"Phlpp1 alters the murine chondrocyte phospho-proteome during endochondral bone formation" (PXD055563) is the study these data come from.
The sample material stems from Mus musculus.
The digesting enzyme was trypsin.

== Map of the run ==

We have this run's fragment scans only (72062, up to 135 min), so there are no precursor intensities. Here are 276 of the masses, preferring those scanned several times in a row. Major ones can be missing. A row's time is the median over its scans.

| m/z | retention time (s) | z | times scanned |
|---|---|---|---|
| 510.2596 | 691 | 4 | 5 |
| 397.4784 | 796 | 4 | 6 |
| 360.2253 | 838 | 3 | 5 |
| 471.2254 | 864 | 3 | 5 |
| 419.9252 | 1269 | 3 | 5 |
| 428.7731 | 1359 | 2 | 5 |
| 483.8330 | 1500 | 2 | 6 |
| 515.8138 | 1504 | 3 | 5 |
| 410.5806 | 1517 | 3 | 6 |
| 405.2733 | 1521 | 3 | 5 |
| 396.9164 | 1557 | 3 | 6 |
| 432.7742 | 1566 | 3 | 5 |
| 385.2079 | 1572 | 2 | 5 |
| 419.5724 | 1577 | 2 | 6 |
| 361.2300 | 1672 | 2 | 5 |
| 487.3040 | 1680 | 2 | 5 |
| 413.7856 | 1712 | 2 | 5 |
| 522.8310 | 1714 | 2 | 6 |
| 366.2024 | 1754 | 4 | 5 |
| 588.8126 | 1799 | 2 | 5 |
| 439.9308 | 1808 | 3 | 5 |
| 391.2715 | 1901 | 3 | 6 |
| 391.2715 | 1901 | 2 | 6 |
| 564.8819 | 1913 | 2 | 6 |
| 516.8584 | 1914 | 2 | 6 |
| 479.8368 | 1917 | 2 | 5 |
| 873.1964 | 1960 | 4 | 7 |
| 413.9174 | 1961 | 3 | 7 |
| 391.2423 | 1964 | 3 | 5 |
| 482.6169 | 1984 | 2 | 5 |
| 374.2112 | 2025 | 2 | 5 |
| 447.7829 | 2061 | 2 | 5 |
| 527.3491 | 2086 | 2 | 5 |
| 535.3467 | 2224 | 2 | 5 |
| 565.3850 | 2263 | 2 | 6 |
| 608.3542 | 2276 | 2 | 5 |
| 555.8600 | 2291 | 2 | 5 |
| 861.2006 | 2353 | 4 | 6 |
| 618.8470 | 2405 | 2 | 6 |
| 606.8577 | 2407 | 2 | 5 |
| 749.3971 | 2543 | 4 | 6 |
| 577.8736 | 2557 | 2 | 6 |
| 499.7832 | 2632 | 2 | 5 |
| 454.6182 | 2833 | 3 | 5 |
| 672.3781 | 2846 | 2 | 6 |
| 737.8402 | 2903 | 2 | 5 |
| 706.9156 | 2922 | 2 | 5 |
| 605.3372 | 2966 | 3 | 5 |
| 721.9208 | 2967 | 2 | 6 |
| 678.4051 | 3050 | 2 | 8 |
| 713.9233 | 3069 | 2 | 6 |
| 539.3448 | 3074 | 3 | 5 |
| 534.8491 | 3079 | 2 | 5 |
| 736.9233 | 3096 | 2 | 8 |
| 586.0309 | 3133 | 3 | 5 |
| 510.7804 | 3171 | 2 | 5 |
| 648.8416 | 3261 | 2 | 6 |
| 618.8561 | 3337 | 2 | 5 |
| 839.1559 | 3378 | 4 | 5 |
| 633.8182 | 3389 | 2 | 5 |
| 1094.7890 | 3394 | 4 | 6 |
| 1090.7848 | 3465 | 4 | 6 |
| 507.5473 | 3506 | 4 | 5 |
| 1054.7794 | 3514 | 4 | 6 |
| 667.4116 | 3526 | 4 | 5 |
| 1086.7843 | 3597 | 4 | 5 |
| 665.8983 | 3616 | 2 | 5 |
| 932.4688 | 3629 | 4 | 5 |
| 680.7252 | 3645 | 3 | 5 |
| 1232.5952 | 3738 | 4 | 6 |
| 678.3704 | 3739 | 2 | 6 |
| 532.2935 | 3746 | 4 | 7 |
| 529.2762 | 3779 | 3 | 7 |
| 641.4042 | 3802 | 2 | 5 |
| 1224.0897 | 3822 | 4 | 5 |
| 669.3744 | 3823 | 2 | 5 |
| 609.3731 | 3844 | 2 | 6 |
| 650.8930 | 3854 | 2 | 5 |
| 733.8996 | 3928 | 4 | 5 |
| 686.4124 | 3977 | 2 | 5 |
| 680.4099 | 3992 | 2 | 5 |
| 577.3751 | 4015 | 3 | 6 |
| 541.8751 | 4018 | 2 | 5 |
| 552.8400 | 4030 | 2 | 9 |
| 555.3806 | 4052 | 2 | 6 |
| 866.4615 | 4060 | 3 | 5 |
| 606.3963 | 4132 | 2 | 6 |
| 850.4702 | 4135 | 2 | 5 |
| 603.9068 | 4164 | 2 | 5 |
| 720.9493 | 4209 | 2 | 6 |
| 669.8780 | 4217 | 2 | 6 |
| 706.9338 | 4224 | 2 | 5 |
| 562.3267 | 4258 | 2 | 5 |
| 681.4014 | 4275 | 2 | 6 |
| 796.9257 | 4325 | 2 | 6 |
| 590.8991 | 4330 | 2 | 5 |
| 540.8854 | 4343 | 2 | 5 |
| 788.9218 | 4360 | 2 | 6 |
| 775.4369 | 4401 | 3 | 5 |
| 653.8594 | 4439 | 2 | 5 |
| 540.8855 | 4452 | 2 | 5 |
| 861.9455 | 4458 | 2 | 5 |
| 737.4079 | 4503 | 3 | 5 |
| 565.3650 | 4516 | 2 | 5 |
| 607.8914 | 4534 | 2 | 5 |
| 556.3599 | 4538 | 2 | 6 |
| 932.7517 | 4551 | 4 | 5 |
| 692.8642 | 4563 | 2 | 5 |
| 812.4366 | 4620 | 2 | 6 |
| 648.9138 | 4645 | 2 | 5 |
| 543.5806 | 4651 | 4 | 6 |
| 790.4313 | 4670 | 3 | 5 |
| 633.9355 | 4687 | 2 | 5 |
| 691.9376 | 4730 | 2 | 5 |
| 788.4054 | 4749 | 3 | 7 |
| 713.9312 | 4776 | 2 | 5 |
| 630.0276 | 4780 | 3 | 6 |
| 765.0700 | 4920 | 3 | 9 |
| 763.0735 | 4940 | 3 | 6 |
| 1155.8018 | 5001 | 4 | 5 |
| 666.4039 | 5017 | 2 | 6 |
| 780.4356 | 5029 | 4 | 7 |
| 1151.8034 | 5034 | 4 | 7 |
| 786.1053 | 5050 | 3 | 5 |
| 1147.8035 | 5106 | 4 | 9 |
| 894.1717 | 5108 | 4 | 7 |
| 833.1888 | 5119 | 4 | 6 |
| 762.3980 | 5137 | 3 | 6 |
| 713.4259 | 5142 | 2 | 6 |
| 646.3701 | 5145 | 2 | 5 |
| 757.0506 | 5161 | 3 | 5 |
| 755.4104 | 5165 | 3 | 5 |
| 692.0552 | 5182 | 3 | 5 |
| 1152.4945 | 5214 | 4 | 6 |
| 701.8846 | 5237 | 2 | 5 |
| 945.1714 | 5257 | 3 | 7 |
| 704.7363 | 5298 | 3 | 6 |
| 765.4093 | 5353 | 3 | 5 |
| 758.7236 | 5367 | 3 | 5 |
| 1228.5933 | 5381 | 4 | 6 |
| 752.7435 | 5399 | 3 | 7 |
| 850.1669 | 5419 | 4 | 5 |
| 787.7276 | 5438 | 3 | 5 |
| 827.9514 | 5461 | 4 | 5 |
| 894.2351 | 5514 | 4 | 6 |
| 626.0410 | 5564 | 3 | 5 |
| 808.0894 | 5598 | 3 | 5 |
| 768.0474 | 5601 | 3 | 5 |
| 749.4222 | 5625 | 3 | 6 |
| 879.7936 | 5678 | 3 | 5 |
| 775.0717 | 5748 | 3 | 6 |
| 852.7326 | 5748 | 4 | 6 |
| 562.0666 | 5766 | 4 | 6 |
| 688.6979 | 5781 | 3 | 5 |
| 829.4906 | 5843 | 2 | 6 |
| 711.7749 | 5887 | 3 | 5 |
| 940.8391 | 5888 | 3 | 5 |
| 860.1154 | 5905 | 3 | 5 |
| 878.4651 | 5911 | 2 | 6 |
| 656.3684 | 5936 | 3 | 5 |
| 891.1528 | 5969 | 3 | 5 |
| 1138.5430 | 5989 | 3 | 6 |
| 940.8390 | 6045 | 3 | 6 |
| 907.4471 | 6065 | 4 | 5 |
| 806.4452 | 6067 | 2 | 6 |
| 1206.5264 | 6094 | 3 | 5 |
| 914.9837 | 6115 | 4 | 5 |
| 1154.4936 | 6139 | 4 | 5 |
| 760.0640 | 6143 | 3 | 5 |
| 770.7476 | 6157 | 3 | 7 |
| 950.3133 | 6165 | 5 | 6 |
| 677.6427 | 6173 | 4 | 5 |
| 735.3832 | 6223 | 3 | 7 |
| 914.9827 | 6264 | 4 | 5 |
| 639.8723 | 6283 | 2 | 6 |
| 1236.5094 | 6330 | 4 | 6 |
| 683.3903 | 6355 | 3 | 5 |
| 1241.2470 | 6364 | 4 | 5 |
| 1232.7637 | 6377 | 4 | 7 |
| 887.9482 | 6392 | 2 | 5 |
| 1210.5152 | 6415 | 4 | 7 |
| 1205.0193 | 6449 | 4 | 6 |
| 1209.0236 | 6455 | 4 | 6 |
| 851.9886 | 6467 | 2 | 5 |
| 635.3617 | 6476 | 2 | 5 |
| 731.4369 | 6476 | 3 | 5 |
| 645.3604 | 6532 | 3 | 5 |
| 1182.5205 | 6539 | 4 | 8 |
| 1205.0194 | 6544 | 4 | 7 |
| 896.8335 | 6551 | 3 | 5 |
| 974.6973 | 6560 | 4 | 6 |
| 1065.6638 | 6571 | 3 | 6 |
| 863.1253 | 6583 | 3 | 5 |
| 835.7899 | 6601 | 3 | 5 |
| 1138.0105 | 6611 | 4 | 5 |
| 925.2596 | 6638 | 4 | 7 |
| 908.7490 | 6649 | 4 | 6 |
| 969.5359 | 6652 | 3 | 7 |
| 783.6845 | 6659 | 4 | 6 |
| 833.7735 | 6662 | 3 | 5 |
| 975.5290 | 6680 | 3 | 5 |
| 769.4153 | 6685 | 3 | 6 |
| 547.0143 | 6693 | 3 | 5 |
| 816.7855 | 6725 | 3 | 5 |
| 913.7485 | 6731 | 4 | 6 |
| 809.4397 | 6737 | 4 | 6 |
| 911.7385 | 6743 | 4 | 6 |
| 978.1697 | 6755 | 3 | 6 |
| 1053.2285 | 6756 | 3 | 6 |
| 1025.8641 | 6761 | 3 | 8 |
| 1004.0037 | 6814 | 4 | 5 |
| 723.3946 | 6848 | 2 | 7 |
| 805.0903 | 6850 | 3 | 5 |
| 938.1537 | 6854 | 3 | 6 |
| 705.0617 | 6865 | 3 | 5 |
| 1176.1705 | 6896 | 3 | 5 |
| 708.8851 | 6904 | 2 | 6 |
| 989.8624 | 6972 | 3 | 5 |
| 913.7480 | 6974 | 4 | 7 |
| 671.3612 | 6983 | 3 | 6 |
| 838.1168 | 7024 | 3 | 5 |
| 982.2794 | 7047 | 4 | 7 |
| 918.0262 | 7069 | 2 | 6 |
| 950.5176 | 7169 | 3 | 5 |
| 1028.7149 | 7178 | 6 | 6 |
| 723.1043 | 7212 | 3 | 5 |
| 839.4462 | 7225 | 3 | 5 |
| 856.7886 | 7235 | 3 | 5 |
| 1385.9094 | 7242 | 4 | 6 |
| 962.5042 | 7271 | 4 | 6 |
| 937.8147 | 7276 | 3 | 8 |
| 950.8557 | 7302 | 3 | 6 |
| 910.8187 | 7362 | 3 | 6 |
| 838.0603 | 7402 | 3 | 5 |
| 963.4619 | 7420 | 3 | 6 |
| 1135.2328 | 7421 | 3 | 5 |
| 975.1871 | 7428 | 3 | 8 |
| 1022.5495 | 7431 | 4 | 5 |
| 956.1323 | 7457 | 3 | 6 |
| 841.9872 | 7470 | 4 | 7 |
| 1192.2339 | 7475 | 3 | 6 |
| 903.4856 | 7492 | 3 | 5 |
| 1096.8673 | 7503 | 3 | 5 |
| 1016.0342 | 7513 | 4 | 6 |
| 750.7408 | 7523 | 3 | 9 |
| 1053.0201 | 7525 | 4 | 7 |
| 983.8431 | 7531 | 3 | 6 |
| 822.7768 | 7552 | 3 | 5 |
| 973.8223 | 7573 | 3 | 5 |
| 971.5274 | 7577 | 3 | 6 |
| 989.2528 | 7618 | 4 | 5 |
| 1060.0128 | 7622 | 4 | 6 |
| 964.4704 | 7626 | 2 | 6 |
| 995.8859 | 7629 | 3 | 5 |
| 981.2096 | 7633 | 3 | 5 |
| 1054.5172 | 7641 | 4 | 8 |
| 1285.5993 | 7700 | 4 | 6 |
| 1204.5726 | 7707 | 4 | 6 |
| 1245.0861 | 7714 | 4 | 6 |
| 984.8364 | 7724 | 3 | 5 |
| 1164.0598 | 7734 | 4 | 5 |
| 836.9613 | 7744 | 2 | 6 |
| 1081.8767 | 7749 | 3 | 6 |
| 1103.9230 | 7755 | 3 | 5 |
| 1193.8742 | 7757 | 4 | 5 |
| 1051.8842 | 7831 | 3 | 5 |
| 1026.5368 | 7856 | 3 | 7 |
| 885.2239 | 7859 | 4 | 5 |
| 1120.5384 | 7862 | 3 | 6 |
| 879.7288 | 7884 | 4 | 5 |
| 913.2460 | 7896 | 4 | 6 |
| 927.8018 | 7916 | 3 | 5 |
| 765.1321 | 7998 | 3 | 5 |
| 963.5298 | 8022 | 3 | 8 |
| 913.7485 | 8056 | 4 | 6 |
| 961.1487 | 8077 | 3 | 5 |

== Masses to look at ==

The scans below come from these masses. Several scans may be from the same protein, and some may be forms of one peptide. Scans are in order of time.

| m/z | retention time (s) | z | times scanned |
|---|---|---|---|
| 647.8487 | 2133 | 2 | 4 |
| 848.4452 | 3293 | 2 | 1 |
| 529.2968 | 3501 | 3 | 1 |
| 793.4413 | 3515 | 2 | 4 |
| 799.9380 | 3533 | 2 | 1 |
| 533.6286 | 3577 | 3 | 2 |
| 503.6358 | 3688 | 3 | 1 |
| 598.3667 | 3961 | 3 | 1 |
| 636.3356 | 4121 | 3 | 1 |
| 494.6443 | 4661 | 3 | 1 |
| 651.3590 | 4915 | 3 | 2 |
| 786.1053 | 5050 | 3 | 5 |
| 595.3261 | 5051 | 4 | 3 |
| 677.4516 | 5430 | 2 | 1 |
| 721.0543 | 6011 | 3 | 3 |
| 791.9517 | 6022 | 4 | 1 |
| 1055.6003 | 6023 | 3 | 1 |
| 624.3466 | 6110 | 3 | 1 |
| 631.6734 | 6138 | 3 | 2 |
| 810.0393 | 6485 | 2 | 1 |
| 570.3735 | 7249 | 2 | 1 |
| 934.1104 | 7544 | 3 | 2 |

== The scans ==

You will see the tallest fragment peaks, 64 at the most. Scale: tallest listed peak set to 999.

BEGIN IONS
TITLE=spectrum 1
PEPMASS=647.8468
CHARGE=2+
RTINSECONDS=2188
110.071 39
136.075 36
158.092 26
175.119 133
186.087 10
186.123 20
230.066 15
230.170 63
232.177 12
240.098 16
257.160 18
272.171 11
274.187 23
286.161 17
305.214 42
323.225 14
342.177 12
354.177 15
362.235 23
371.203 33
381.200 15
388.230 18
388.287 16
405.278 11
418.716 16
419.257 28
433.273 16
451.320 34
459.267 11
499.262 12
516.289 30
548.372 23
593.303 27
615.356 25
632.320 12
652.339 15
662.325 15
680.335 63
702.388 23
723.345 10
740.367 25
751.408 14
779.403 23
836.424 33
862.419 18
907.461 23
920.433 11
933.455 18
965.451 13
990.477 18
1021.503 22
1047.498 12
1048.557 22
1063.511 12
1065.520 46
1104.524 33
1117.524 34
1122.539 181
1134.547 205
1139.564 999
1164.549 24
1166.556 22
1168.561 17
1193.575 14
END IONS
Assigned peaks: 175.119 -> y1 +R, 274.187 -> y2 +V, 388.230 -> y3 +N, 459.267 -> y4 +A, 516.289 -> y5 +G, 615.356 -> y6 +V, 702.388 -> y7 +S, 862.419 -> y8 +C[Carbamidomethyl], 933.455 -> y9 +A, 362.235 -> b1 +[TMTpro]-G, 433.273 -> b2 +A, 593.303 -> b3 +C[Carbamidomethyl], 680.335 -> b4 +S, 779.403 -> b5 +V, 836.424 -> b6 +G, 907.461 -> b7 +A, 1021.503 -> b8 +N, 158.092 -> y1-NH3, 257.160 -> y2-NH3, 371.203 -> y3-NH3, 499.262 -> y5-NH3, 662.325 -> b4-H2O, 405.278 -> a2, 652.339 -> a4, 751.408 -> a5, 342.177 -> int. VGAN, 305.214 -> tag ion
Putative peptide: [TMTpro]-GAC[Carbamidomethyl]SVGANVR (99%)
Protein: Tubulin-specific chaperone D (Tbcd, Q8BYA0)

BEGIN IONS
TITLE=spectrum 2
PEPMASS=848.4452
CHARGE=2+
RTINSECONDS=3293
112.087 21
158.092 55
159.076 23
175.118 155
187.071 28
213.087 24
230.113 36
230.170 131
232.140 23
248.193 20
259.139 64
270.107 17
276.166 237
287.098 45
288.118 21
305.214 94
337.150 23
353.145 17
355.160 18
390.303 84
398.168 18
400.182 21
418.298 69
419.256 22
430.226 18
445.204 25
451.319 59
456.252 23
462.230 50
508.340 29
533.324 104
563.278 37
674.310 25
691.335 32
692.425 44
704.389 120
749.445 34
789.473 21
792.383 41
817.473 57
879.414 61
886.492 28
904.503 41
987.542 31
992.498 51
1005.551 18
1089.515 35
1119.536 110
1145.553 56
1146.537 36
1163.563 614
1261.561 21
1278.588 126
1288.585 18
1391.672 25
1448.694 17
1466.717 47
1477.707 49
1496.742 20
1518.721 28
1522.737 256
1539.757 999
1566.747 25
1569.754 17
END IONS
Assigned peaks: 175.118 -> y1 +R, 276.166 -> y2 +T, 462.230 -> y4 +GE, 563.278 -> y5 +T, 691.335 -> y6 +Q, 792.383 -> y7 +T, 879.414 -> y8 +S, 992.498 -> y9 +L, 1163.563 -> y11 +GN, 1278.588 -> y12 +D, 418.298 -> b1 +[TMTpro]-L, 533.324 -> b2 +D, 704.389 -> b4 +GN, 817.473 -> b5 +L, 904.503 -> b6 +S, 1005.551 -> b7 +T, 158.092 -> y1-NH3, 259.139 -> y2-NH3, 445.204 -> y4-NH3, 674.310 -> y6-NH3, 1089.515 -> y10-NH3, 1145.553 -> y11-H2O, 1146.537 -> y11-NH3, 1261.561 -> y12-NH3, 886.492 -> b6-H2O, 987.542 -> b7-H2O, 390.303 -> a1, 789.473 -> a5, 159.076 -> int. TG, 187.071 -> int. GE, 230.113 -> int. TQ, 270.107 -> int. TGE-H2O, 287.098 -> int. DGN, 288.118 -> int. TGE, 400.182 -> int. DGNL, 430.226 -> int. LSTQ, 112.087 -> imm(R-NH3), 305.214 -> tag ion
Putative peptide: [TMTpro]-LDGNLSTQTGETR (99%)
Protein: Tubulin-specific chaperone D (Tbcd, Q8BYA0)

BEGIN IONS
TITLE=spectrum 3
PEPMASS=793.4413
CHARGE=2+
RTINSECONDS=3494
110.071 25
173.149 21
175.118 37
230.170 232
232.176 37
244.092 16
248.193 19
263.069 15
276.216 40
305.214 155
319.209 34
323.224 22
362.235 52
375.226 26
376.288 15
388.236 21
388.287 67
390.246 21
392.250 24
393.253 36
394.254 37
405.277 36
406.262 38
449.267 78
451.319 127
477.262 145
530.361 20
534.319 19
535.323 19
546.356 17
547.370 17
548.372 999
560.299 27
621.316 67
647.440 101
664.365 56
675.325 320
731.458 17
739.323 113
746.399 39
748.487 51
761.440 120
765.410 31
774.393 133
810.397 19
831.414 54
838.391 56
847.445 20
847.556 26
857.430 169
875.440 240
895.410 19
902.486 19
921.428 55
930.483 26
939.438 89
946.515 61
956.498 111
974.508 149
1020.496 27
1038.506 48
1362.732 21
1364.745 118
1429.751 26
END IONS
Assigned peaks: 451.319 -> y1 +K[TMTpro], 548.372 -> y2 +P, 647.440 -> y3 +V, 748.487 -> y4 +T, 847.556 -> y5 +V, 362.235 -> b1 +[TMTpro]-G, 477.262 -> b2 +D, 739.323 -> b4 +M[Oxidation]D, 838.391 -> b5 +V, 939.438 -> b6 +T, 1038.506 -> b7 +V, 530.361 -> y2-H2O, 731.458 -> y4-NH3, 560.299 -> b3-CH4SO, 675.325 -> b4-CH4SO, 774.393 -> b5-CH4SO, 875.440 -> b6-CH4SO, 921.428 -> b6-H2O, 974.508 -> b7-CH4SO, 1020.496 -> b7-H2O, 449.267 -> a2, 810.397 -> a5, 761.440 -> precursor-CH4SO²⁺, 263.069 -> int. DM[Oxidation], 305.214 -> tag ion
Putative peptide: [TMTpro]-GDM[Oxidation]DVTVPK[TMTpro] (99%)
Protein: AHNAK nucleoprotein (Ahnak, E9Q616)

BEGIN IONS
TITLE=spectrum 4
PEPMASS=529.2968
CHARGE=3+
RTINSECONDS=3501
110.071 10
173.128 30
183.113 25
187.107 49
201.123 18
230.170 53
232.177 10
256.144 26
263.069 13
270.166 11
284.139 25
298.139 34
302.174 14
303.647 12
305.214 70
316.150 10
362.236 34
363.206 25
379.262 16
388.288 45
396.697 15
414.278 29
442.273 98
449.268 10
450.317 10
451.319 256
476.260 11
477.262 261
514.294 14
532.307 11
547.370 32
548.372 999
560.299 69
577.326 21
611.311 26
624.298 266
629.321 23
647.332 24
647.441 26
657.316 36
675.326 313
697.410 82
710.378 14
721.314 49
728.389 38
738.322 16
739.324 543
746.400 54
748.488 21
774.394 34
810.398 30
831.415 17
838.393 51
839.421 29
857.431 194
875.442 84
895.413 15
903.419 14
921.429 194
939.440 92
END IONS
Same neutral mass as scan 3, at another charge and at about the same time. Recurring here: that scan's b2, b4, b5, b6, y1, y2, y3 and y4.
Assigned peaks: 451.319 -> y1 +K[TMTpro], 548.372 -> y2 +P, 647.441 -> y3 +V, 748.488 -> y4 +T, 362.236 -> b1 +[TMTpro]-G, 477.262 -> b2 +D, 624.298 -> b3 +M[Oxidation], 739.324 -> b4 +D, 838.393 -> b5 +V, 939.440 -> b6 +T, 560.299 -> b3-CH4SO, 675.326 -> b4-CH4SO, 721.314 -> b4-H2O, 774.394 -> b5-CH4SO, 875.442 -> b6-CH4SO, 921.429 -> b6-H2O, 449.268 -> a2, 810.398 -> a5, 173.128 -> int. VT-CO, 183.113 -> int. VT-H2O, 201.123 -> int. VT, 263.069 -> int. DM[Oxidation], 298.139 -> int. DVT-H2O, 316.150 -> int. DVT, 305.214 -> tag ion
Putative peptide: [TMTpro]-GDM[Oxidation]DVTVPK[TMTpro] (99%)
Protein: AHNAK nucleoprotein (Ahnak, E9Q616)

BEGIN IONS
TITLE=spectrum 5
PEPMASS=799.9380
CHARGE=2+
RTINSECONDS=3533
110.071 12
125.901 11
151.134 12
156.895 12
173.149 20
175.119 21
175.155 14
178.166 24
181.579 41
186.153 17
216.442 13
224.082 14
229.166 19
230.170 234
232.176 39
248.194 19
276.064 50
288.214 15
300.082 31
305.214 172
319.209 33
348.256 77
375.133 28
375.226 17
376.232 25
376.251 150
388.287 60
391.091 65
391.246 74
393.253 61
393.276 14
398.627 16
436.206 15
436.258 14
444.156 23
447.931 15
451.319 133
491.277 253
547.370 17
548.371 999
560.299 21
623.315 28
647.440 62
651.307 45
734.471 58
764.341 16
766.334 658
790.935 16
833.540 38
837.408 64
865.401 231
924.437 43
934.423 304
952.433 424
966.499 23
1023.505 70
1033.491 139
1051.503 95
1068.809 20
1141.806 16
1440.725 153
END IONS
Assigned peaks: 451.319 -> y1 +K[TMTpro], 548.371 -> y2 +P, 647.440 -> y3 +V, 734.471 -> y4 +S, 833.540 -> y5 +V, 376.251 -> b1 +[TMTpro]-A, 491.277 -> b2 +D, 651.307 -> b3 +C[Carbamidomethyl], 766.334 -> b4 +D, 865.401 -> b5 +V, 952.433 -> b6 +S, 1051.503 -> b7 +V, 934.423 -> b6-H2O, 1033.491 -> b7-H2O, 348.256 -> a1, 623.315 -> a3, 837.408 -> a5, 924.437 -> a6, 1023.505 -> a7, 790.935 -> precursor-H2O²⁺, 276.064 -> int. DC[Carbamidomethyl], 375.133 -> int. C[Carbamidomethyl]DV, 391.091 -> int. DC[Carbamidomethyl]D, 305.214 -> tag ion
Putative peptide: [TMTpro]-ADC[Carbamidomethyl]DVSVPK[TMTpro] (99%)
Protein: AHNAK nucleoprotein (Ahnak, E9Q616)

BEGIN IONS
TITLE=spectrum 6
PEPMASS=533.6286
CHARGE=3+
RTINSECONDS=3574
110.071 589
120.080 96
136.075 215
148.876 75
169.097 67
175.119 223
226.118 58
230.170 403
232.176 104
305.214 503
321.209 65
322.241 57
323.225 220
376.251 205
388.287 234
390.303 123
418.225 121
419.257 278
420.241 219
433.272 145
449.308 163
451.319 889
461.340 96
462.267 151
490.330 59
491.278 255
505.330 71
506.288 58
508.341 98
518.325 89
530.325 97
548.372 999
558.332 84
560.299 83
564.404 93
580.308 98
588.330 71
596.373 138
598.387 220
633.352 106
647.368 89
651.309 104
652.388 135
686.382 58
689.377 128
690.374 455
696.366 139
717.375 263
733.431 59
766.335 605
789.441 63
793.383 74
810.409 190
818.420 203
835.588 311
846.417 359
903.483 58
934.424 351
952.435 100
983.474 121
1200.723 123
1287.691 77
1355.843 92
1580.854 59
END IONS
Same neutral mass as scan 5, at another charge. The peaks in common include that scan's b1, b2, b3, b4, b6, y1 and y2.
Assigned peaks: 451.319 -> y1 +K[TMTpro], 548.372 -> y2 +P, 376.251 -> b1 +[TMTpro]-A, 491.278 -> b2 +D, 651.309 -> b3 +C[Carbamidomethyl], 766.335 -> b4 +D, 952.435 -> b6 +VS, 934.424 -> b6-H2O, 305.214 -> tag ion
Putative peptide: [TMTpro]-ADC[Carbamidomethyl]DVSVPK[TMTpro] (99%)
Protein: AHNAK nucleoprotein (Ahnak, E9Q616)

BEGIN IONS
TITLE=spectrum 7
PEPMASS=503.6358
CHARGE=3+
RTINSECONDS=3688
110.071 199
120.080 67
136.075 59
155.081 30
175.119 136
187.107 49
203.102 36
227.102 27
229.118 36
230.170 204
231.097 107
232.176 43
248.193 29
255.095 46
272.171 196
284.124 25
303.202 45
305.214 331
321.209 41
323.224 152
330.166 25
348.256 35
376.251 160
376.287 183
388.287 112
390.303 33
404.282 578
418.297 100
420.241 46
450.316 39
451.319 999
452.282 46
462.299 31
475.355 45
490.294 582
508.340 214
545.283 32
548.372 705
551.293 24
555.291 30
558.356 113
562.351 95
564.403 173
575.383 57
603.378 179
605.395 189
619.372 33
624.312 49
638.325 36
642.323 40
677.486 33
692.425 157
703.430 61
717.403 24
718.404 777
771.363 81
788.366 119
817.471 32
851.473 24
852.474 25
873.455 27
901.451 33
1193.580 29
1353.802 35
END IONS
Assigned peaks: 451.319 -> y1 +K[TMTpro], 548.372 -> y2 +P, 605.395 -> y3 +G, 303.202 -> y3²⁺, 692.425 -> y4 +S, 376.251 -> b1 +[TMTpro]-A, 490.294 -> b2 +N, 603.378 -> b3 +I, 718.404 -> b4 +D, 817.471 -> b5 +V, 348.256 -> a1, 462.299 -> a2, 575.383 -> a3, 155.081 -> int. GP, 187.107 -> int. VS, 229.118 -> int. ID, 305.214 -> tag ion
Putative peptide: [TMTpro]-ANIDVSGPK[TMTpro] (99%)
Protein: AHNAK nucleoprotein (Ahnak, E9Q616)

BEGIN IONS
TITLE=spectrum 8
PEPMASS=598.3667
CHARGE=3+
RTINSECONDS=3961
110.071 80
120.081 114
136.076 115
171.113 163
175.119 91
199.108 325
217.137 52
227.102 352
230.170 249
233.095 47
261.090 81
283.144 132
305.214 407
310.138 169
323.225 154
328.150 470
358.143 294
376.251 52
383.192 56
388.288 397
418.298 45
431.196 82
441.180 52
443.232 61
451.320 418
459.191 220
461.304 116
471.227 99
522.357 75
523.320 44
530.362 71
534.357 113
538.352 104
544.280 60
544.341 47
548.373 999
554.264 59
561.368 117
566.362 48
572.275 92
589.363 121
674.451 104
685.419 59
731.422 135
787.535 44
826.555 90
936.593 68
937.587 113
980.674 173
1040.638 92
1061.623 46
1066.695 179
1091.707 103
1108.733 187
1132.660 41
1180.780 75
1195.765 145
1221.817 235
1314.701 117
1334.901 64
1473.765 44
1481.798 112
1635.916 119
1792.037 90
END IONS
Assigned peaks: 451.320 -> y1 +K[TMTpro], 548.373 -> y2 +P, 980.674 -> y3 +K[TMTpro], 1108.733 -> y4 +Q, 1221.817 -> y5 +I, 1334.901 -> y6 +I, 199.108 -> b2 +TP, 328.150 -> b3 +E, 459.191 -> b4 +M, 572.275 -> b5 +I, 530.362 -> y2-H2O, 1091.707 -> y4-NH3, 310.138 -> b3-H2O, 441.180 -> b4-H2O, 554.264 -> b5-H2O, 171.113 -> a2, 431.196 -> a4, 544.280 -> a5, 227.102 -> int. PE, 233.095 -> int. EM-CO, 261.090 -> int. EM, 358.143 -> int. PEM, 471.227 -> int. PEMI, 561.368 -> int. QK[TMTpro], 674.451 -> int. IQK[TMTpro], 787.535 -> int. IIQK[TMTpro], 305.214 -> tag ion
Putative peptide: TPEMIIQK[TMTpro]PK[TMTpro] (99%)
Protein: AHNAK nucleoprotein (Ahnak, E9Q616)

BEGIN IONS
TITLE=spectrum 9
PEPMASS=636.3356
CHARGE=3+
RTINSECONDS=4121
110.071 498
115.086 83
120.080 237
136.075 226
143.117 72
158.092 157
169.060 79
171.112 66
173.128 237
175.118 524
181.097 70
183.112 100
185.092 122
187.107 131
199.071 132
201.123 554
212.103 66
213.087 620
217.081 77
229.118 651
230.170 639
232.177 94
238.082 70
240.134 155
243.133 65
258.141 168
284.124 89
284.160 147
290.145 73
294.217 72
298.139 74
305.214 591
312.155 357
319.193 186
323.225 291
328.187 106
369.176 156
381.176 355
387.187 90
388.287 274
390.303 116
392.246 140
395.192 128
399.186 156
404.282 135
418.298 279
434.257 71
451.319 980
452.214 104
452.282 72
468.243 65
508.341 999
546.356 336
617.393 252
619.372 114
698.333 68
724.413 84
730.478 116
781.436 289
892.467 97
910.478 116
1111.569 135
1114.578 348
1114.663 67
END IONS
Assigned peaks: 451.319 -> y1 +K[TMTpro], 508.341 -> y2 +G, 319.193 -> y3²⁺ +E, 724.413 -> y4 +S, 781.436 -> y5 +G, 910.478 -> y6 +E, 229.118 -> b2 +VE, 328.187 -> b3 +V, 698.333 -> b7, 619.372 -> y3-H2O, 892.467 -> y6-H2O, 468.243 -> b5-H2O, 201.123 -> a2, 284.124 -> int. APD, 312.155 -> int. PDV, 387.187 -> int. EVSA, 399.186 -> int. PDVS, 305.214 -> tag ion
Putative peptide: VEVSAPDVSIEGSEGK[TMTpro] (99%)
Protein: AHNAK nucleoprotein (Ahnak, E9Q616)

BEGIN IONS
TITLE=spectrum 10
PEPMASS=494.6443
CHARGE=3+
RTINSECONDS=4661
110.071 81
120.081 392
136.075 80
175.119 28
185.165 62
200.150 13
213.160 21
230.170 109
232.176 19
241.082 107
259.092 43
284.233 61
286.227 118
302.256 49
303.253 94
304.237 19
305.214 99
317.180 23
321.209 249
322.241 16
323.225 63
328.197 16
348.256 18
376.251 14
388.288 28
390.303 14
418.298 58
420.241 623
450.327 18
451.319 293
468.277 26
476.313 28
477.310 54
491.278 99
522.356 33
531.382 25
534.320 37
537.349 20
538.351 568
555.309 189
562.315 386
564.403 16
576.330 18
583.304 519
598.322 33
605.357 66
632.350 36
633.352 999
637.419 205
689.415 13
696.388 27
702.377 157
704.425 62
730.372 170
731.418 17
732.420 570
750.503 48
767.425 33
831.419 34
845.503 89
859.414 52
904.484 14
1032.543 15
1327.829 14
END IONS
Assigned peaks: 451.319 -> y1 +K[TMTpro], 538.351 -> y2 +S, 637.419 -> y3 +V, 750.503 -> y4 +L, 420.241 -> b1 +[TMTpro]-D, 491.278 -> b2 +A, 562.315 -> b3 +A, 633.352 -> b4 +A, 732.420 -> b5 +V, 845.503 -> b6 +L, 534.320 -> a3, 605.357 -> a4, 704.425 -> a5, 185.165 -> int. VL-CO, 213.160 -> int. VL, 305.214 -> tag ion
Putative peptide: [TMTpro]-DAAAVLVSK[TMTpro] (99%)
Protein: Tubulin-specific chaperone D (Tbcd, Q8BYA0)

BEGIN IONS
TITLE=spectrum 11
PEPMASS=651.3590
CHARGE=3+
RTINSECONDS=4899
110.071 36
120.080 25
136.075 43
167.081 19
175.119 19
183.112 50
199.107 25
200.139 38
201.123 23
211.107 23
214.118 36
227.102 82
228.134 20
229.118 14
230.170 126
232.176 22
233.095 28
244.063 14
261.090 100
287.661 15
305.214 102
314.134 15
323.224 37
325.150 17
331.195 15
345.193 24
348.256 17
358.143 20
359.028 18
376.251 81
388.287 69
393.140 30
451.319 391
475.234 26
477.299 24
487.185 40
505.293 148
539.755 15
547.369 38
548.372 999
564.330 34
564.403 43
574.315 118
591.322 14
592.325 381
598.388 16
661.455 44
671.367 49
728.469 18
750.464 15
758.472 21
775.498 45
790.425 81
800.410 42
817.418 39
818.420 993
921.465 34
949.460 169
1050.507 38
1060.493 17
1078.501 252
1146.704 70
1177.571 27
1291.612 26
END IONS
Assigned peaks: 451.319 -> y1 +K[TMTpro], 548.372 -> y2 +P, 661.455 -> y3 +L, 775.498 -> y4 +N, 376.251 -> b1 +[TMTpro]-A, 505.293 -> b2 +E, 592.325 -> b3 +S, 818.420 -> b5 +PE, 949.460 -> b6 +M, 1078.501 -> b7 +E, 1177.571 -> b8 +V, 1291.612 -> b9 +N, 758.472 -> y4-NH3, 574.315 -> b3-H2O, 671.367 -> b4-H2O, 800.410 -> b5-H2O, 1060.493 -> b7-H2O, 348.256 -> a1, 477.299 -> a2, 564.330 -> a3, 790.425 -> a5, 921.465 -> a6, 1050.507 -> a7, 199.107 -> int. PE-CO, 200.139 -> int. NL-CO, 201.123 -> int. EV-CO, 211.107 -> int. EV-H2O, 214.118 -> int. VN, 227.102 -> int. PE, 228.134 -> int. NL, 229.118 -> int. EV, 233.095 -> int. EM-CO, 261.090 -> int. EM, 314.134 -> int. ESP, 358.143 -> int. PEM, 487.185 -> int. PEME, 305.214 -> tag ion
Putative peptide: [TMTpro]-AESPEMEVNLPK[TMTpro] (99%)
Protein: AHNAK nucleoprotein (Ahnak, E9Q616)

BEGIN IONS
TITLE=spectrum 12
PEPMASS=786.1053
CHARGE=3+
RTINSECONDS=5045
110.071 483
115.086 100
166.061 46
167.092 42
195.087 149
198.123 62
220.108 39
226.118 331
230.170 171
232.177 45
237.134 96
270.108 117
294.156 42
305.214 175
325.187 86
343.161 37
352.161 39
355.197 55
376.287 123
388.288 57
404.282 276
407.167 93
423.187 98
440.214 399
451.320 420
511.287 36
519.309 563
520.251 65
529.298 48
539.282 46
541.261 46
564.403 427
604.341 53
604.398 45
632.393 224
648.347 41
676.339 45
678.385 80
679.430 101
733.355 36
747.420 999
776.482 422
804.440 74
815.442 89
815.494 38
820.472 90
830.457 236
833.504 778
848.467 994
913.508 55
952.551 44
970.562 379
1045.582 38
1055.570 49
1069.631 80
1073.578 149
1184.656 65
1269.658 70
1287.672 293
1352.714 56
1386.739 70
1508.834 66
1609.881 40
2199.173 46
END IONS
Assigned peaks: 451.320 -> y1 +K[TMTpro], 564.403 -> y2 +L, 679.430 -> y3 +D, 776.482 -> y4 +P, 833.504 -> y5 +G, 970.562 -> y6 +H, 1069.631 -> y7 +V, 1184.656 -> y8 +D, 1508.834 -> y11 +PQV, 1609.881 -> y12 +T, 404.282 -> b1 +[TMTpro]-V, 519.309 -> b2 +D, 632.393 -> b3 +I, 747.420 -> b4 +D, 848.467 -> b5 +T, 1073.578 -> b7 +PQ, 1287.672 -> b9 +VD, 1386.739 -> b10 +V, 815.494 -> y5-H2O, 952.551 -> y6-H2O, 830.457 -> b5-H2O, 1055.570 -> b7-H2O, 1269.658 -> b9-H2O, 376.287 -> a1, 604.398 -> a3, 820.472 -> a5, 1045.582 -> a7, 167.092 -> int. HG-CO, 195.087 -> int. HG, 198.123 -> int. PQ-CO, 226.118 -> int. PQ, 237.134 -> int. VH, 270.108 -> int. GPD, 294.156 -> int. VHG, 325.187 -> int. PQV, 343.161 -> int. QVD, 352.161 -> int. DVH, 407.167 -> int. HGPD, 440.214 -> int. PQVD, 539.282 -> int. PQVDV, 676.339 -> int. PQVDVH, 110.071 -> imm(H), 305.214 -> tag ion
Putative peptide: [TMTpro]-VDIDTPQVDVHGPDLK[TMTpro] (99%)
Protein: AHNAK nucleoprotein (Ahnak, E9Q616)

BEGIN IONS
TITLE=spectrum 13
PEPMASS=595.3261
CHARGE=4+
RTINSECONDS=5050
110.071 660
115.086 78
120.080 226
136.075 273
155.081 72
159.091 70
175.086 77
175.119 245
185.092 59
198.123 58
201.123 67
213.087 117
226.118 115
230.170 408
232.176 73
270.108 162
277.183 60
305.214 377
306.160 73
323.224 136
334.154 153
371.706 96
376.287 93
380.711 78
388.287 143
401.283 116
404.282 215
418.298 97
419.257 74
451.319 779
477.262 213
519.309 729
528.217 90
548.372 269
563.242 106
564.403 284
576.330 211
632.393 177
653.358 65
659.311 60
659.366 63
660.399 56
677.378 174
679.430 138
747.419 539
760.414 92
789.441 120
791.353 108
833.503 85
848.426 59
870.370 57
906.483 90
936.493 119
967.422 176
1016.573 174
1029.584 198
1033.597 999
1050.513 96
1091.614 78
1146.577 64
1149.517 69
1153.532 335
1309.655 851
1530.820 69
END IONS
Against scan 12, the neutral mass is about 21.98 Da heavier. Recurring here: that scan's b1, b2, b3, b4, y1, y2, y3 and y5. Shifted by that mass: that scan's b9 to 1309.655, y11 to 1530.820.
Assigned peaks: 451.319 -> y1 +K[TMTpro], 564.403 -> y2 +L, 679.430 -> y3 +D, 833.503 -> y5 +GP, 653.358 -> y9²⁺, 1530.820 -> y11 +PQ, 404.282 -> b1 +[TMTpro]-V, 519.309 -> b2 +D, 632.393 -> b3 +I, 747.419 -> b4 +D, 1309.655 -> b9, 376.287 -> a1, 270.108 -> int. GPD, 110.071 -> imm(H), 305.214 -> tag ion
Putative peptide: [TMTpro]-VDIDTPQVDVHGPDLK[TMTpro] with a sodium ion in place of a proton (+21.982 Da) (unlocalised) (90%)
Protein: AHNAK nucleoprotein (Ahnak, E9Q616)

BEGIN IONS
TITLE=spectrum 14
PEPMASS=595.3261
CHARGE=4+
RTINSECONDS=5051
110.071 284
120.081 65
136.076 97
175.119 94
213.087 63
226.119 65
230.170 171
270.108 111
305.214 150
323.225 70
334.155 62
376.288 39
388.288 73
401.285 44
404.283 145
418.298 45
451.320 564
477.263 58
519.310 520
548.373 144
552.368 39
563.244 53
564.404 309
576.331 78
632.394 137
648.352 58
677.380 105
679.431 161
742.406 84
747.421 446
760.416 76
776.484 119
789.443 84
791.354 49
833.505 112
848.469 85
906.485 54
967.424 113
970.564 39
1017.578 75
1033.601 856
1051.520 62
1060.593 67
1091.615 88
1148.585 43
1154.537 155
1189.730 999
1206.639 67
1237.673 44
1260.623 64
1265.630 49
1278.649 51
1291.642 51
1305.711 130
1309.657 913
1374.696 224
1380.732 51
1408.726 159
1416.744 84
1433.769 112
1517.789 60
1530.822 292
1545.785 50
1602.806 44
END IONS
The same precursor as scan 13 and at about the same time. The peaks in common include that scan's b3, b4, b9, y1, y2, y3, y5 and y11.
Assigned peaks: 451.320 -> y1 +K[TMTpro], 564.404 -> y2 +L, 679.431 -> y3 +D, 776.484 -> y4 +P, 833.505 -> y5 +G, 970.564 -> y6 +H, 1206.639 -> y8 +D[Cation:Na]V, 1305.711 -> y9 +V, 1433.769 -> y10 +Q, 1530.822 -> y11 +P, 404.283 -> b1 +[TMTpro]-V, 519.310 -> b2 +D, 632.394 -> b3 +I, 747.421 -> b4 +D, 848.469 -> b5 +T, 1309.657 -> b9, 1408.726 -> b10 +V, 1545.785 -> b11 +H, 1602.806 -> b12 +G, 1416.744 -> y10-NH3, 1291.642 -> b9-H2O, 376.288 -> a1, 1380.732 -> a10, 1517.789 -> a11, 213.087 -> int. PD, 226.119 -> int. PQ, 270.108 -> int. GPD, 110.071 -> imm(H), 305.214 -> tag ion
Putative peptide: [TMTpro]-VDIDTPQVDVHGPDLK[TMTpro] with a sodium ion in place of a proton (+21.982 Da); the site is not settled (90%)
Protein: AHNAK nucleoprotein (Ahnak, E9Q616)

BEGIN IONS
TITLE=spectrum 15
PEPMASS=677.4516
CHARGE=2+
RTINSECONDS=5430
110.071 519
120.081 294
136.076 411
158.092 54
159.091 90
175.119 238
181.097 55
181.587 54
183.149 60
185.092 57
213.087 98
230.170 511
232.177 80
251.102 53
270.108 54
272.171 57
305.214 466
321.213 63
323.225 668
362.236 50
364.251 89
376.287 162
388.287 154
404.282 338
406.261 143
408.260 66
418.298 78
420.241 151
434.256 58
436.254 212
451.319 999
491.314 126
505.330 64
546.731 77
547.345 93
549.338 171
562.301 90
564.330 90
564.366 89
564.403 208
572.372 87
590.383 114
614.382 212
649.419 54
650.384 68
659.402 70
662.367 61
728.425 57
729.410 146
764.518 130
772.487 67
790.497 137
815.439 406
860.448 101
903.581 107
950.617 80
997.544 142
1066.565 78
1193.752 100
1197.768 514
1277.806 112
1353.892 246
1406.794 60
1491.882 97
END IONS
Assigned peaks: 451.319 -> y1 +K[TMTpro], 564.403 -> y2 +L, 764.518 -> y4 +SL, 950.617 -> y6 +SV, 404.282 -> b1 +[TMTpro]-V, 491.314 -> b2 +S, 590.383 -> b3 +V, 790.497 -> b5 +SL, 903.581 -> b6 +L, 572.372 -> b3-H2O, 659.402 -> b4-H2O, 772.487 -> b5-H2O, 376.287 -> a1, 1353.892 -> precursor, 305.214 -> tag ion
Putative peptide: [TMTpro]-VSVSLLK[TMTpro] (95%)
Protein: Tubulin-specific chaperone D (Tbcd, Q8BYA0)

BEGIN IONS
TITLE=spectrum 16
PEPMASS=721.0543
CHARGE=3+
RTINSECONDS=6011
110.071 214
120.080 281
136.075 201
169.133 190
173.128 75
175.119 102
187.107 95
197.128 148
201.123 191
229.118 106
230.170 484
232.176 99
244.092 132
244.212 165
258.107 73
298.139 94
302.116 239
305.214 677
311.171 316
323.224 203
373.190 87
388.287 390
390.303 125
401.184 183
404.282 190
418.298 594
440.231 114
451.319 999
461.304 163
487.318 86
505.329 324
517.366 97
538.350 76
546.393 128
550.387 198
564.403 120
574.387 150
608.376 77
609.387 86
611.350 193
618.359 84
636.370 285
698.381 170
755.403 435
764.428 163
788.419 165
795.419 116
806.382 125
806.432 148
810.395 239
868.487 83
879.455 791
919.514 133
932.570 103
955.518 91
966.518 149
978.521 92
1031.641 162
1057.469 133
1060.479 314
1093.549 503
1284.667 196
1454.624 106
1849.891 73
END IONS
Assigned peaks: 451.319 -> y1 +K[TMTpro], 611.350 -> y2 +C[Carbamidomethyl], 698.381 -> y3 +S, 755.403 -> y4 +G, 868.487 -> y5 +L, 955.518 -> y6 +S, 418.298 -> b1 +[TMTpro]-I, 505.329 -> b2 +S, 636.370 -> b3 +M, 764.428 -> b4 +Q, 879.455 -> b5 +D, 978.521 -> b6 +V, 1093.549 -> b7 +D, 487.318 -> b2-H2O, 618.359 -> b3-H2O, 390.303 -> a1, 608.376 -> a3, 305.214 -> tag ion
Putative peptide: [TMTpro]-ISMQDVDLSLGSC[Carbamidomethyl]K[TMTpro] (99%)
Protein: AHNAK nucleoprotein (Ahnak, E9Q616)

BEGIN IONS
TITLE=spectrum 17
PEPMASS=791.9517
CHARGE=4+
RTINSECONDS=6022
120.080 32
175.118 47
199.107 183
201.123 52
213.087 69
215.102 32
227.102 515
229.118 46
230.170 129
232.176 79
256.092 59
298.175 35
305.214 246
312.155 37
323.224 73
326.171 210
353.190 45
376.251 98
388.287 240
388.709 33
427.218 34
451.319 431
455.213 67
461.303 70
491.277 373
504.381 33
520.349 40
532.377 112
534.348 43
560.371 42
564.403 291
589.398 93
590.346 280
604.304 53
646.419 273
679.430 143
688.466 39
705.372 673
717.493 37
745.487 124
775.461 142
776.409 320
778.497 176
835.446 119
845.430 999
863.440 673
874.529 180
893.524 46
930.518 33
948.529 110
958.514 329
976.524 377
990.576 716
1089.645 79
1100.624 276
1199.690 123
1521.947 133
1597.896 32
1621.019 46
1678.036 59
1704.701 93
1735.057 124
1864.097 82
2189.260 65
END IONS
Assigned peaks: 451.319 -> y1 +K[TMTpro], 564.403 -> y2 +I, 679.430 -> y3 +D, 778.497 -> y4 +V, 893.524 -> y5 +D, 990.576 -> y6 +P, 1089.645 -> y7 +V, 1521.947 -> y8 +K[TMTpro], 1621.019 -> y9 +V, 1678.036 -> y10 +G, 1735.057 -> y11 +G, 1864.097 -> y12 +E, 2189.260 -> y15 +PEV, 930.518 -> y21³⁺, 376.251 -> b1 +[TMTpro]-A, 491.277 -> b2 +D, 590.346 -> b3 +V, 705.372 -> b4 +D, 776.409 -> b5 +A, 863.440 -> b6 +S, 976.524 -> b7 +L, 845.430 -> b6-H2O, 958.514 -> b7-H2O, 835.446 -> a6, 948.529 -> a7, 199.107 -> int. PE-CO, 201.123 -> int. SL, 213.087 -> int. PD, 215.102 -> int. DV, 227.102 -> int. PE, 229.118 -> int. EV, 298.175 -> int. SLP, 312.155 -> int. VPD, 326.171 -> int. PEV, 427.218 -> int. SLPE, 455.213 -> int. PEVE, 504.381 -> int. VK[TMTpro]-CO, 532.377 -> int. VK[TMTpro], 589.398 -> int. GVK[TMTpro], 646.419 -> int. GGVK[TMTpro], 688.466 -> int. GVK[TMTpro]V, 305.214 -> tag ion
Putative peptide: [TMTpro]-ADVDASLPEVEGGVK[TMTpro]VPDVDIK[TMTpro] (99%)
Protein: AHNAK nucleoprotein (Ahnak, E9Q616)

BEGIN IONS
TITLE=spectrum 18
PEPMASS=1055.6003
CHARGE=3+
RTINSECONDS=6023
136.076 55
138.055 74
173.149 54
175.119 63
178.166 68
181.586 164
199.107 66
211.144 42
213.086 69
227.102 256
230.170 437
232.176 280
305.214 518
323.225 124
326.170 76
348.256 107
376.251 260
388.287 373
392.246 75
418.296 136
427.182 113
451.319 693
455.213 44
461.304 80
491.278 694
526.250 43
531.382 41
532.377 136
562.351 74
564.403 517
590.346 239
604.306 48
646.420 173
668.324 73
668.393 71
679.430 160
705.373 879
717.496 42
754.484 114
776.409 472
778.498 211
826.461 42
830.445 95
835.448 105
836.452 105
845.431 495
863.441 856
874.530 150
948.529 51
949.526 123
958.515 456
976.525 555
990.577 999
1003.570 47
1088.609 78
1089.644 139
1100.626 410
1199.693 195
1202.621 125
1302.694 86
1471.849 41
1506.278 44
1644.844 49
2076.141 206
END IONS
The same neutral mass as scan 17, in a different charge state and at about the same time. The peaks in common include that scan's b6, b7, y1, y2, y3, y4, y6 and y7.
Assigned peaks: 451.319 -> y1 +K[TMTpro], 564.403 -> y2 +I, 679.430 -> y3 +D, 778.498 -> y4 +V, 990.577 -> y6 +PD, 1089.644 -> y7 +V, 376.251 -> b1 +[TMTpro]-A, 491.278 -> b2 +D, 590.346 -> b3 +V, 705.373 -> b4 +D, 776.409 -> b5 +A, 863.441 -> b6 +S, 976.525 -> b7 +L, 1202.621 -> b9 +PE, 2076.141 -> b15, 845.431 -> b6-H2O, 958.515 -> b7-H2O, 348.256 -> a1, 562.351 -> a3, 835.448 -> a6, 948.529 -> a7, 199.107 -> int. PE-CO, 211.144 -> int. LP, 213.086 -> int. PD, 227.102 -> int. PE, 326.170 -> int. PEV, 427.182 -> int. PDVD, 455.213 -> int. PEVE, 532.377 -> int. VK[TMTpro], 646.420 -> int. GGVK[TMTpro], 305.214 -> tag ion, 836.452 -> a6 isotope
Putative peptide: [TMTpro]-ADVDASLPEVEGGVK[TMTpro]VPDVDIK[TMTpro] (99%)
Protein: AHNAK nucleoprotein (Ahnak, E9Q616)

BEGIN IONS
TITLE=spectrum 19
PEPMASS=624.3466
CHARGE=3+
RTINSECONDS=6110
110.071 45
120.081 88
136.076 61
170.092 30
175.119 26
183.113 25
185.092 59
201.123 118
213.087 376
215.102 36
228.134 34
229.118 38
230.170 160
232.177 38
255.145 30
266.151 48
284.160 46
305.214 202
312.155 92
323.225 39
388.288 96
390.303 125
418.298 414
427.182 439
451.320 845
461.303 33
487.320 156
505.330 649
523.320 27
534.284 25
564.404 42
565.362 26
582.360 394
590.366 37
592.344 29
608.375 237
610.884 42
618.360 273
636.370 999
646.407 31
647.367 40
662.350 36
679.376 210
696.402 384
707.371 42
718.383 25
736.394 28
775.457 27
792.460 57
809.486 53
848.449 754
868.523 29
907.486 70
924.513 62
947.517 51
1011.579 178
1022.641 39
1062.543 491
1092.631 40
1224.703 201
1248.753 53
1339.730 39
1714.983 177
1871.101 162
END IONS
Assigned peaks: 451.320 -> y1 +K[TMTpro], 582.360 -> y2 +M, 696.402 -> y3 +N, 809.486 -> y4 +L, 924.513 -> y5 +D, 418.298 -> b1 +[TMTpro]-I, 505.330 -> b2 +S, 636.370 -> b3 +M, 848.449 -> b5 +PD, 947.517 -> b6 +V, 1062.543 -> b7 +D, 679.376 -> y3-NH3, 792.460 -> y4-NH3, 907.486 -> y5-NH3, 487.320 -> b2-H2O, 618.360 -> b3-H2O, 390.303 -> a1, 608.375 -> a3, 185.092 -> int. PD-CO, 201.123 -> int. DL-CO, 213.087 -> int. PD, 215.102 -> int. DV, 228.134 -> int. LN, 229.118 -> int. DL, 312.155 -> int. PDV, 427.182 -> int. PDVD, 305.214 -> tag ion
Putative peptide: [TMTpro]-ISMPDVDLNMK[TMTpro] (99%)
Protein: AHNAK nucleoprotein (Ahnak, E9Q616)

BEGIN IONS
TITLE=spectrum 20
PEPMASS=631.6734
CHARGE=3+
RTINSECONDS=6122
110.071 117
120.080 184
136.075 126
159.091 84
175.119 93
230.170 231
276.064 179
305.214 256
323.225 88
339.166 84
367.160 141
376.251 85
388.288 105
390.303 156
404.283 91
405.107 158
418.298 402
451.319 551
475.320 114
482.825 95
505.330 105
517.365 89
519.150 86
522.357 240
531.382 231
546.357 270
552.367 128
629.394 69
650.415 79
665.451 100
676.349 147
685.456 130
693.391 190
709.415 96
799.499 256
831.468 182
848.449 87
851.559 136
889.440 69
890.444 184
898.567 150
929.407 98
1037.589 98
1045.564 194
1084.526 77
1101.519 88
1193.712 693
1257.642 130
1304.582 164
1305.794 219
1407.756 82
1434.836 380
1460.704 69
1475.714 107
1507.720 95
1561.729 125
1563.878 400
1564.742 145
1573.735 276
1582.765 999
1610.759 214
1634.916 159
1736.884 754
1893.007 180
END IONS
Assigned peaks: 451.319 -> y1 +K[TMTpro], 1045.564 -> y6, 1257.642 -> y8 +PD, 1475.714 -> y10 +SM, 418.298 -> b1 +[TMTpro]-I, 505.330 -> b2 +S, 848.449 -> b5 +MPD, 1084.526 -> b7 +VD[Cation:Na], 390.303 -> a1, 1893.007 -> precursor, 305.214 -> tag ion
Putative peptide: [TMTpro]-ISMPDVDLNMK[TMTpro] and a sodium ion in place of a proton (+21.982 Da), position not fixed by the fragments (40%)
Protein: AHNAK nucleoprotein (Ahnak, E9Q616), if the peptide is right

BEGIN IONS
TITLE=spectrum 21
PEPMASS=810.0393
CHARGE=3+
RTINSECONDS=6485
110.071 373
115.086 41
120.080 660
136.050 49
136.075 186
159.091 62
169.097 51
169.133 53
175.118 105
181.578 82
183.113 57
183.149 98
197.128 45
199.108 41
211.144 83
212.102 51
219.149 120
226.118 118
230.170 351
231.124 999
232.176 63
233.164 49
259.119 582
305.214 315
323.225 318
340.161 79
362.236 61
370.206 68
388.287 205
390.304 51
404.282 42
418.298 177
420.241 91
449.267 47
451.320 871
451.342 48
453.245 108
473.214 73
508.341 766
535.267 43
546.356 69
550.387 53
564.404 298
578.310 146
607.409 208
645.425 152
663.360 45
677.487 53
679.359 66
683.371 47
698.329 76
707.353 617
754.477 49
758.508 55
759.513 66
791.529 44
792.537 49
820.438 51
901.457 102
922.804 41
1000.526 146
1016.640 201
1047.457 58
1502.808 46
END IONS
Assigned peaks: no assignments
Putative peptide: no peptide assigned

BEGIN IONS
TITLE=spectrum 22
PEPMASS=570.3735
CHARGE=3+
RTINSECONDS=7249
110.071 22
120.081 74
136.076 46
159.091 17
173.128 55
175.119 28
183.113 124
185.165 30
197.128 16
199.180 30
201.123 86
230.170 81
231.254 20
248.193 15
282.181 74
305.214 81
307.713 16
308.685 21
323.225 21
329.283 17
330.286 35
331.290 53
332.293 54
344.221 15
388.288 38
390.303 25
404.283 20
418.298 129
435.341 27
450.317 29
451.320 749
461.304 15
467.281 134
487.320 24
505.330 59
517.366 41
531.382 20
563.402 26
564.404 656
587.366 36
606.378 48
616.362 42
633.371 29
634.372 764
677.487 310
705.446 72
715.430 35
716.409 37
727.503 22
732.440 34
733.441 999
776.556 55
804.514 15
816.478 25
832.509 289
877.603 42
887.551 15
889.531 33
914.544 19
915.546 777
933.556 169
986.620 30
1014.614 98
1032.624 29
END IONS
Assigned peaks: 451.320 -> y1 +K[TMTpro], 564.404 -> y2 +L, 677.487 -> y3 +I, 776.556 -> y4 +V, 877.603 -> y5 +T, 418.298 -> b1 +[TMTpro]-L, 505.330 -> b2 +S, 634.372 -> b3 +E, 733.441 -> b4 +V, 832.509 -> b5 +V, 933.556 -> b6 +T, 1032.624 -> b7 +V, 487.320 -> b2-H2O, 616.362 -> b3-H2O, 715.430 -> b4-H2O, 915.546 -> b6-H2O, 1014.614 -> b7-H2O, 390.303 -> a1, 606.378 -> a3, 705.446 -> a4, 804.514 -> a5, 173.128 -> int. VT-CO, 183.113 -> int. VT-H2O, 201.123 -> int. VT, 305.214 -> tag ion
Putative peptide: [TMTpro]-LSEVVTVILK[TMTpro] (99%)
Protein: Tubulin-specific chaperone D (Tbcd, Q8BYA0)

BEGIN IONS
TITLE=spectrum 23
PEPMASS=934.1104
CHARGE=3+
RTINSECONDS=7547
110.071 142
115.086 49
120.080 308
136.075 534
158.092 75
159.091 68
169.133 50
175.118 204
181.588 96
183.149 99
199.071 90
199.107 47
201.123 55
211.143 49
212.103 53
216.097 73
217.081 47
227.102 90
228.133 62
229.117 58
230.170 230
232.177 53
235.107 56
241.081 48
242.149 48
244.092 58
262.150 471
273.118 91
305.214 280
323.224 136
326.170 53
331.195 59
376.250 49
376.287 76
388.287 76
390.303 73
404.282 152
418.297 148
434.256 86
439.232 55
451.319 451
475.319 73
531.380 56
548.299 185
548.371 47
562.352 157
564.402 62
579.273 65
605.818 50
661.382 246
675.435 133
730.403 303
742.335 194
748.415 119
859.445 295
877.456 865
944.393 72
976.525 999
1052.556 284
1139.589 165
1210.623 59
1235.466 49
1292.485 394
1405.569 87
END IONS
Assigned peaks: 175.118 -> y1 +R, 262.150 -> y2 +S, 579.273 -> y5 +TTD, 742.335 -> y6 +Y, 944.393 -> y8 +SD, 1235.466 -> y10 +C[Carbamidomethyl]M, 1292.485 -> y11 +G, 1405.569 -> y12 +L, 434.256 -> b1 +[TMTpro]-E, 548.299 -> b2 +N, 661.382 -> b3 +I, 748.415 -> b4 +S, 877.456 -> b5 +E, 976.525 -> b6 +V, 1139.589 -> b7 +Y, 1210.623 -> b8 +A, 158.092 -> y1-NH3, 730.403 -> b4-H2O, 859.445 -> b5-H2O, 199.071 -> int. SE-H2O, 201.123 -> int. IS, 217.081 -> int. SE, 228.133 -> int. NI, 229.117 -> int. EV, 235.107 -> int. YA, 136.075 -> imm(Y), 305.214 -> tag ion
Putative peptide: [TMTpro]-ENISEVYAALLGC[Carbamidomethyl]MSDYTTDSR as its M+1 isotope (99%)
Protein: Tubulin-specific chaperone D (Tbcd, Q8BYA0)

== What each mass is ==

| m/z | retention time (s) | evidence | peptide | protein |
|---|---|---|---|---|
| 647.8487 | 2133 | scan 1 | [TMTpro]-GAC[Carbamidomethyl]SVGANVR | Tbcd |
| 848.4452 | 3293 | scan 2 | [TMTpro]-LDGNLSTQTGETR | Tbcd |
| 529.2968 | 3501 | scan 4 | [TMTpro]-GDM[Oxidation]DVTVPK[TMTpro] | Ahnak |
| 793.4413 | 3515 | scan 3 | [TMTpro]-GDM[Oxidation]DVTVPK[TMTpro] | Ahnak |
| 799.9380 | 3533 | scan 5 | [TMTpro]-ADC[Carbamidomethyl]DVSVPK[TMTpro] | Ahnak |
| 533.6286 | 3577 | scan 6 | [TMTpro]-ADC[Carbamidomethyl]DVSVPK[TMTpro] | Ahnak |
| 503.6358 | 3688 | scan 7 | [TMTpro]-ANIDVSGPK[TMTpro] | Ahnak |
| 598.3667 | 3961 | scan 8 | TPEMIIQK[TMTpro]PK[TMTpro] | Ahnak |
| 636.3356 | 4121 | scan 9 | VEVSAPDVSIEGSEGK[TMTpro] | Ahnak |
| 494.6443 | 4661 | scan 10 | [TMTpro]-DAAAVLVSK[TMTpro] | Tbcd |
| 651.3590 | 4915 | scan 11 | [TMTpro]-AESPEMEVNLPK[TMTpro] | Ahnak |
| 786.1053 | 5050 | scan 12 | [TMTpro]-VDIDTPQVDVHGPDLK[TMTpro] | Ahnak |
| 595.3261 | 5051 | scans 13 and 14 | [TMTpro]-VDIDTPQVDVHGPDLK[TMTpro] plus a sodium ion in place of a proton (+21.982 Da), site not determined | Ahnak |
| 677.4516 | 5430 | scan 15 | [TMTpro]-VSVSLLK[TMTpro] | Tbcd |
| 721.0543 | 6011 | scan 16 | [TMTpro]-ISMQDVDLSLGSC[Carbamidomethyl]K[TMTpro] | Ahnak |
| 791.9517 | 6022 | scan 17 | [TMTpro]-ADVDASLPEVEGGVK[TMTpro]VPDVDIK[TMTpro] | Ahnak |
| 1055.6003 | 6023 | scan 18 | [TMTpro]-ADVDASLPEVEGGVK[TMTpro]VPDVDIK[TMTpro] | Ahnak |
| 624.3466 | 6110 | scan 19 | [TMTpro]-ISMPDVDLNMK[TMTpro] | Ahnak |
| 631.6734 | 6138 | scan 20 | [TMTpro]-ISMPDVDLNMK[TMTpro] and a sodium ion in place of a proton (+21.982 Da), position not fixed by the fragments (only a guess) | Ahnak, if the peptide is right |
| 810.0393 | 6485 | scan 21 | unknown | - |
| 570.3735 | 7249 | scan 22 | [TMTpro]-LSEVVTVILK[TMTpro] | Tbcd |
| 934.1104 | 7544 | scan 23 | [TMTpro]-ENISEVYAALLGC[Carbamidomethyl]MSDYTTDSR as its M+1 isotope | Tbcd |

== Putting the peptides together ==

- Scans 1, 2, 10, 15, 22 and 23: 6 peptides of Tubulin-specific chaperone D (Tbcd, Q8BYA0). These scans cover residues 170-182, 205-213, 439-448, 457-466, 846-867 and 1042-1048 of its 1196 residues.
- Scans 3, 4, 5, 6, 7, 8, 9, 11, 12, 13, 14, 16, 17, 18 and 19: 10 peptides of AHNAK nucleoprotein (Ahnak, E9Q616). These scans cover residues 496-519, 732-747, 784-799, 891-902, 1194-1204, 1210-1218, 1462-1483, 1530-1538 and 1588-1596 of its 5656 residues. Scan 20 may belong here too.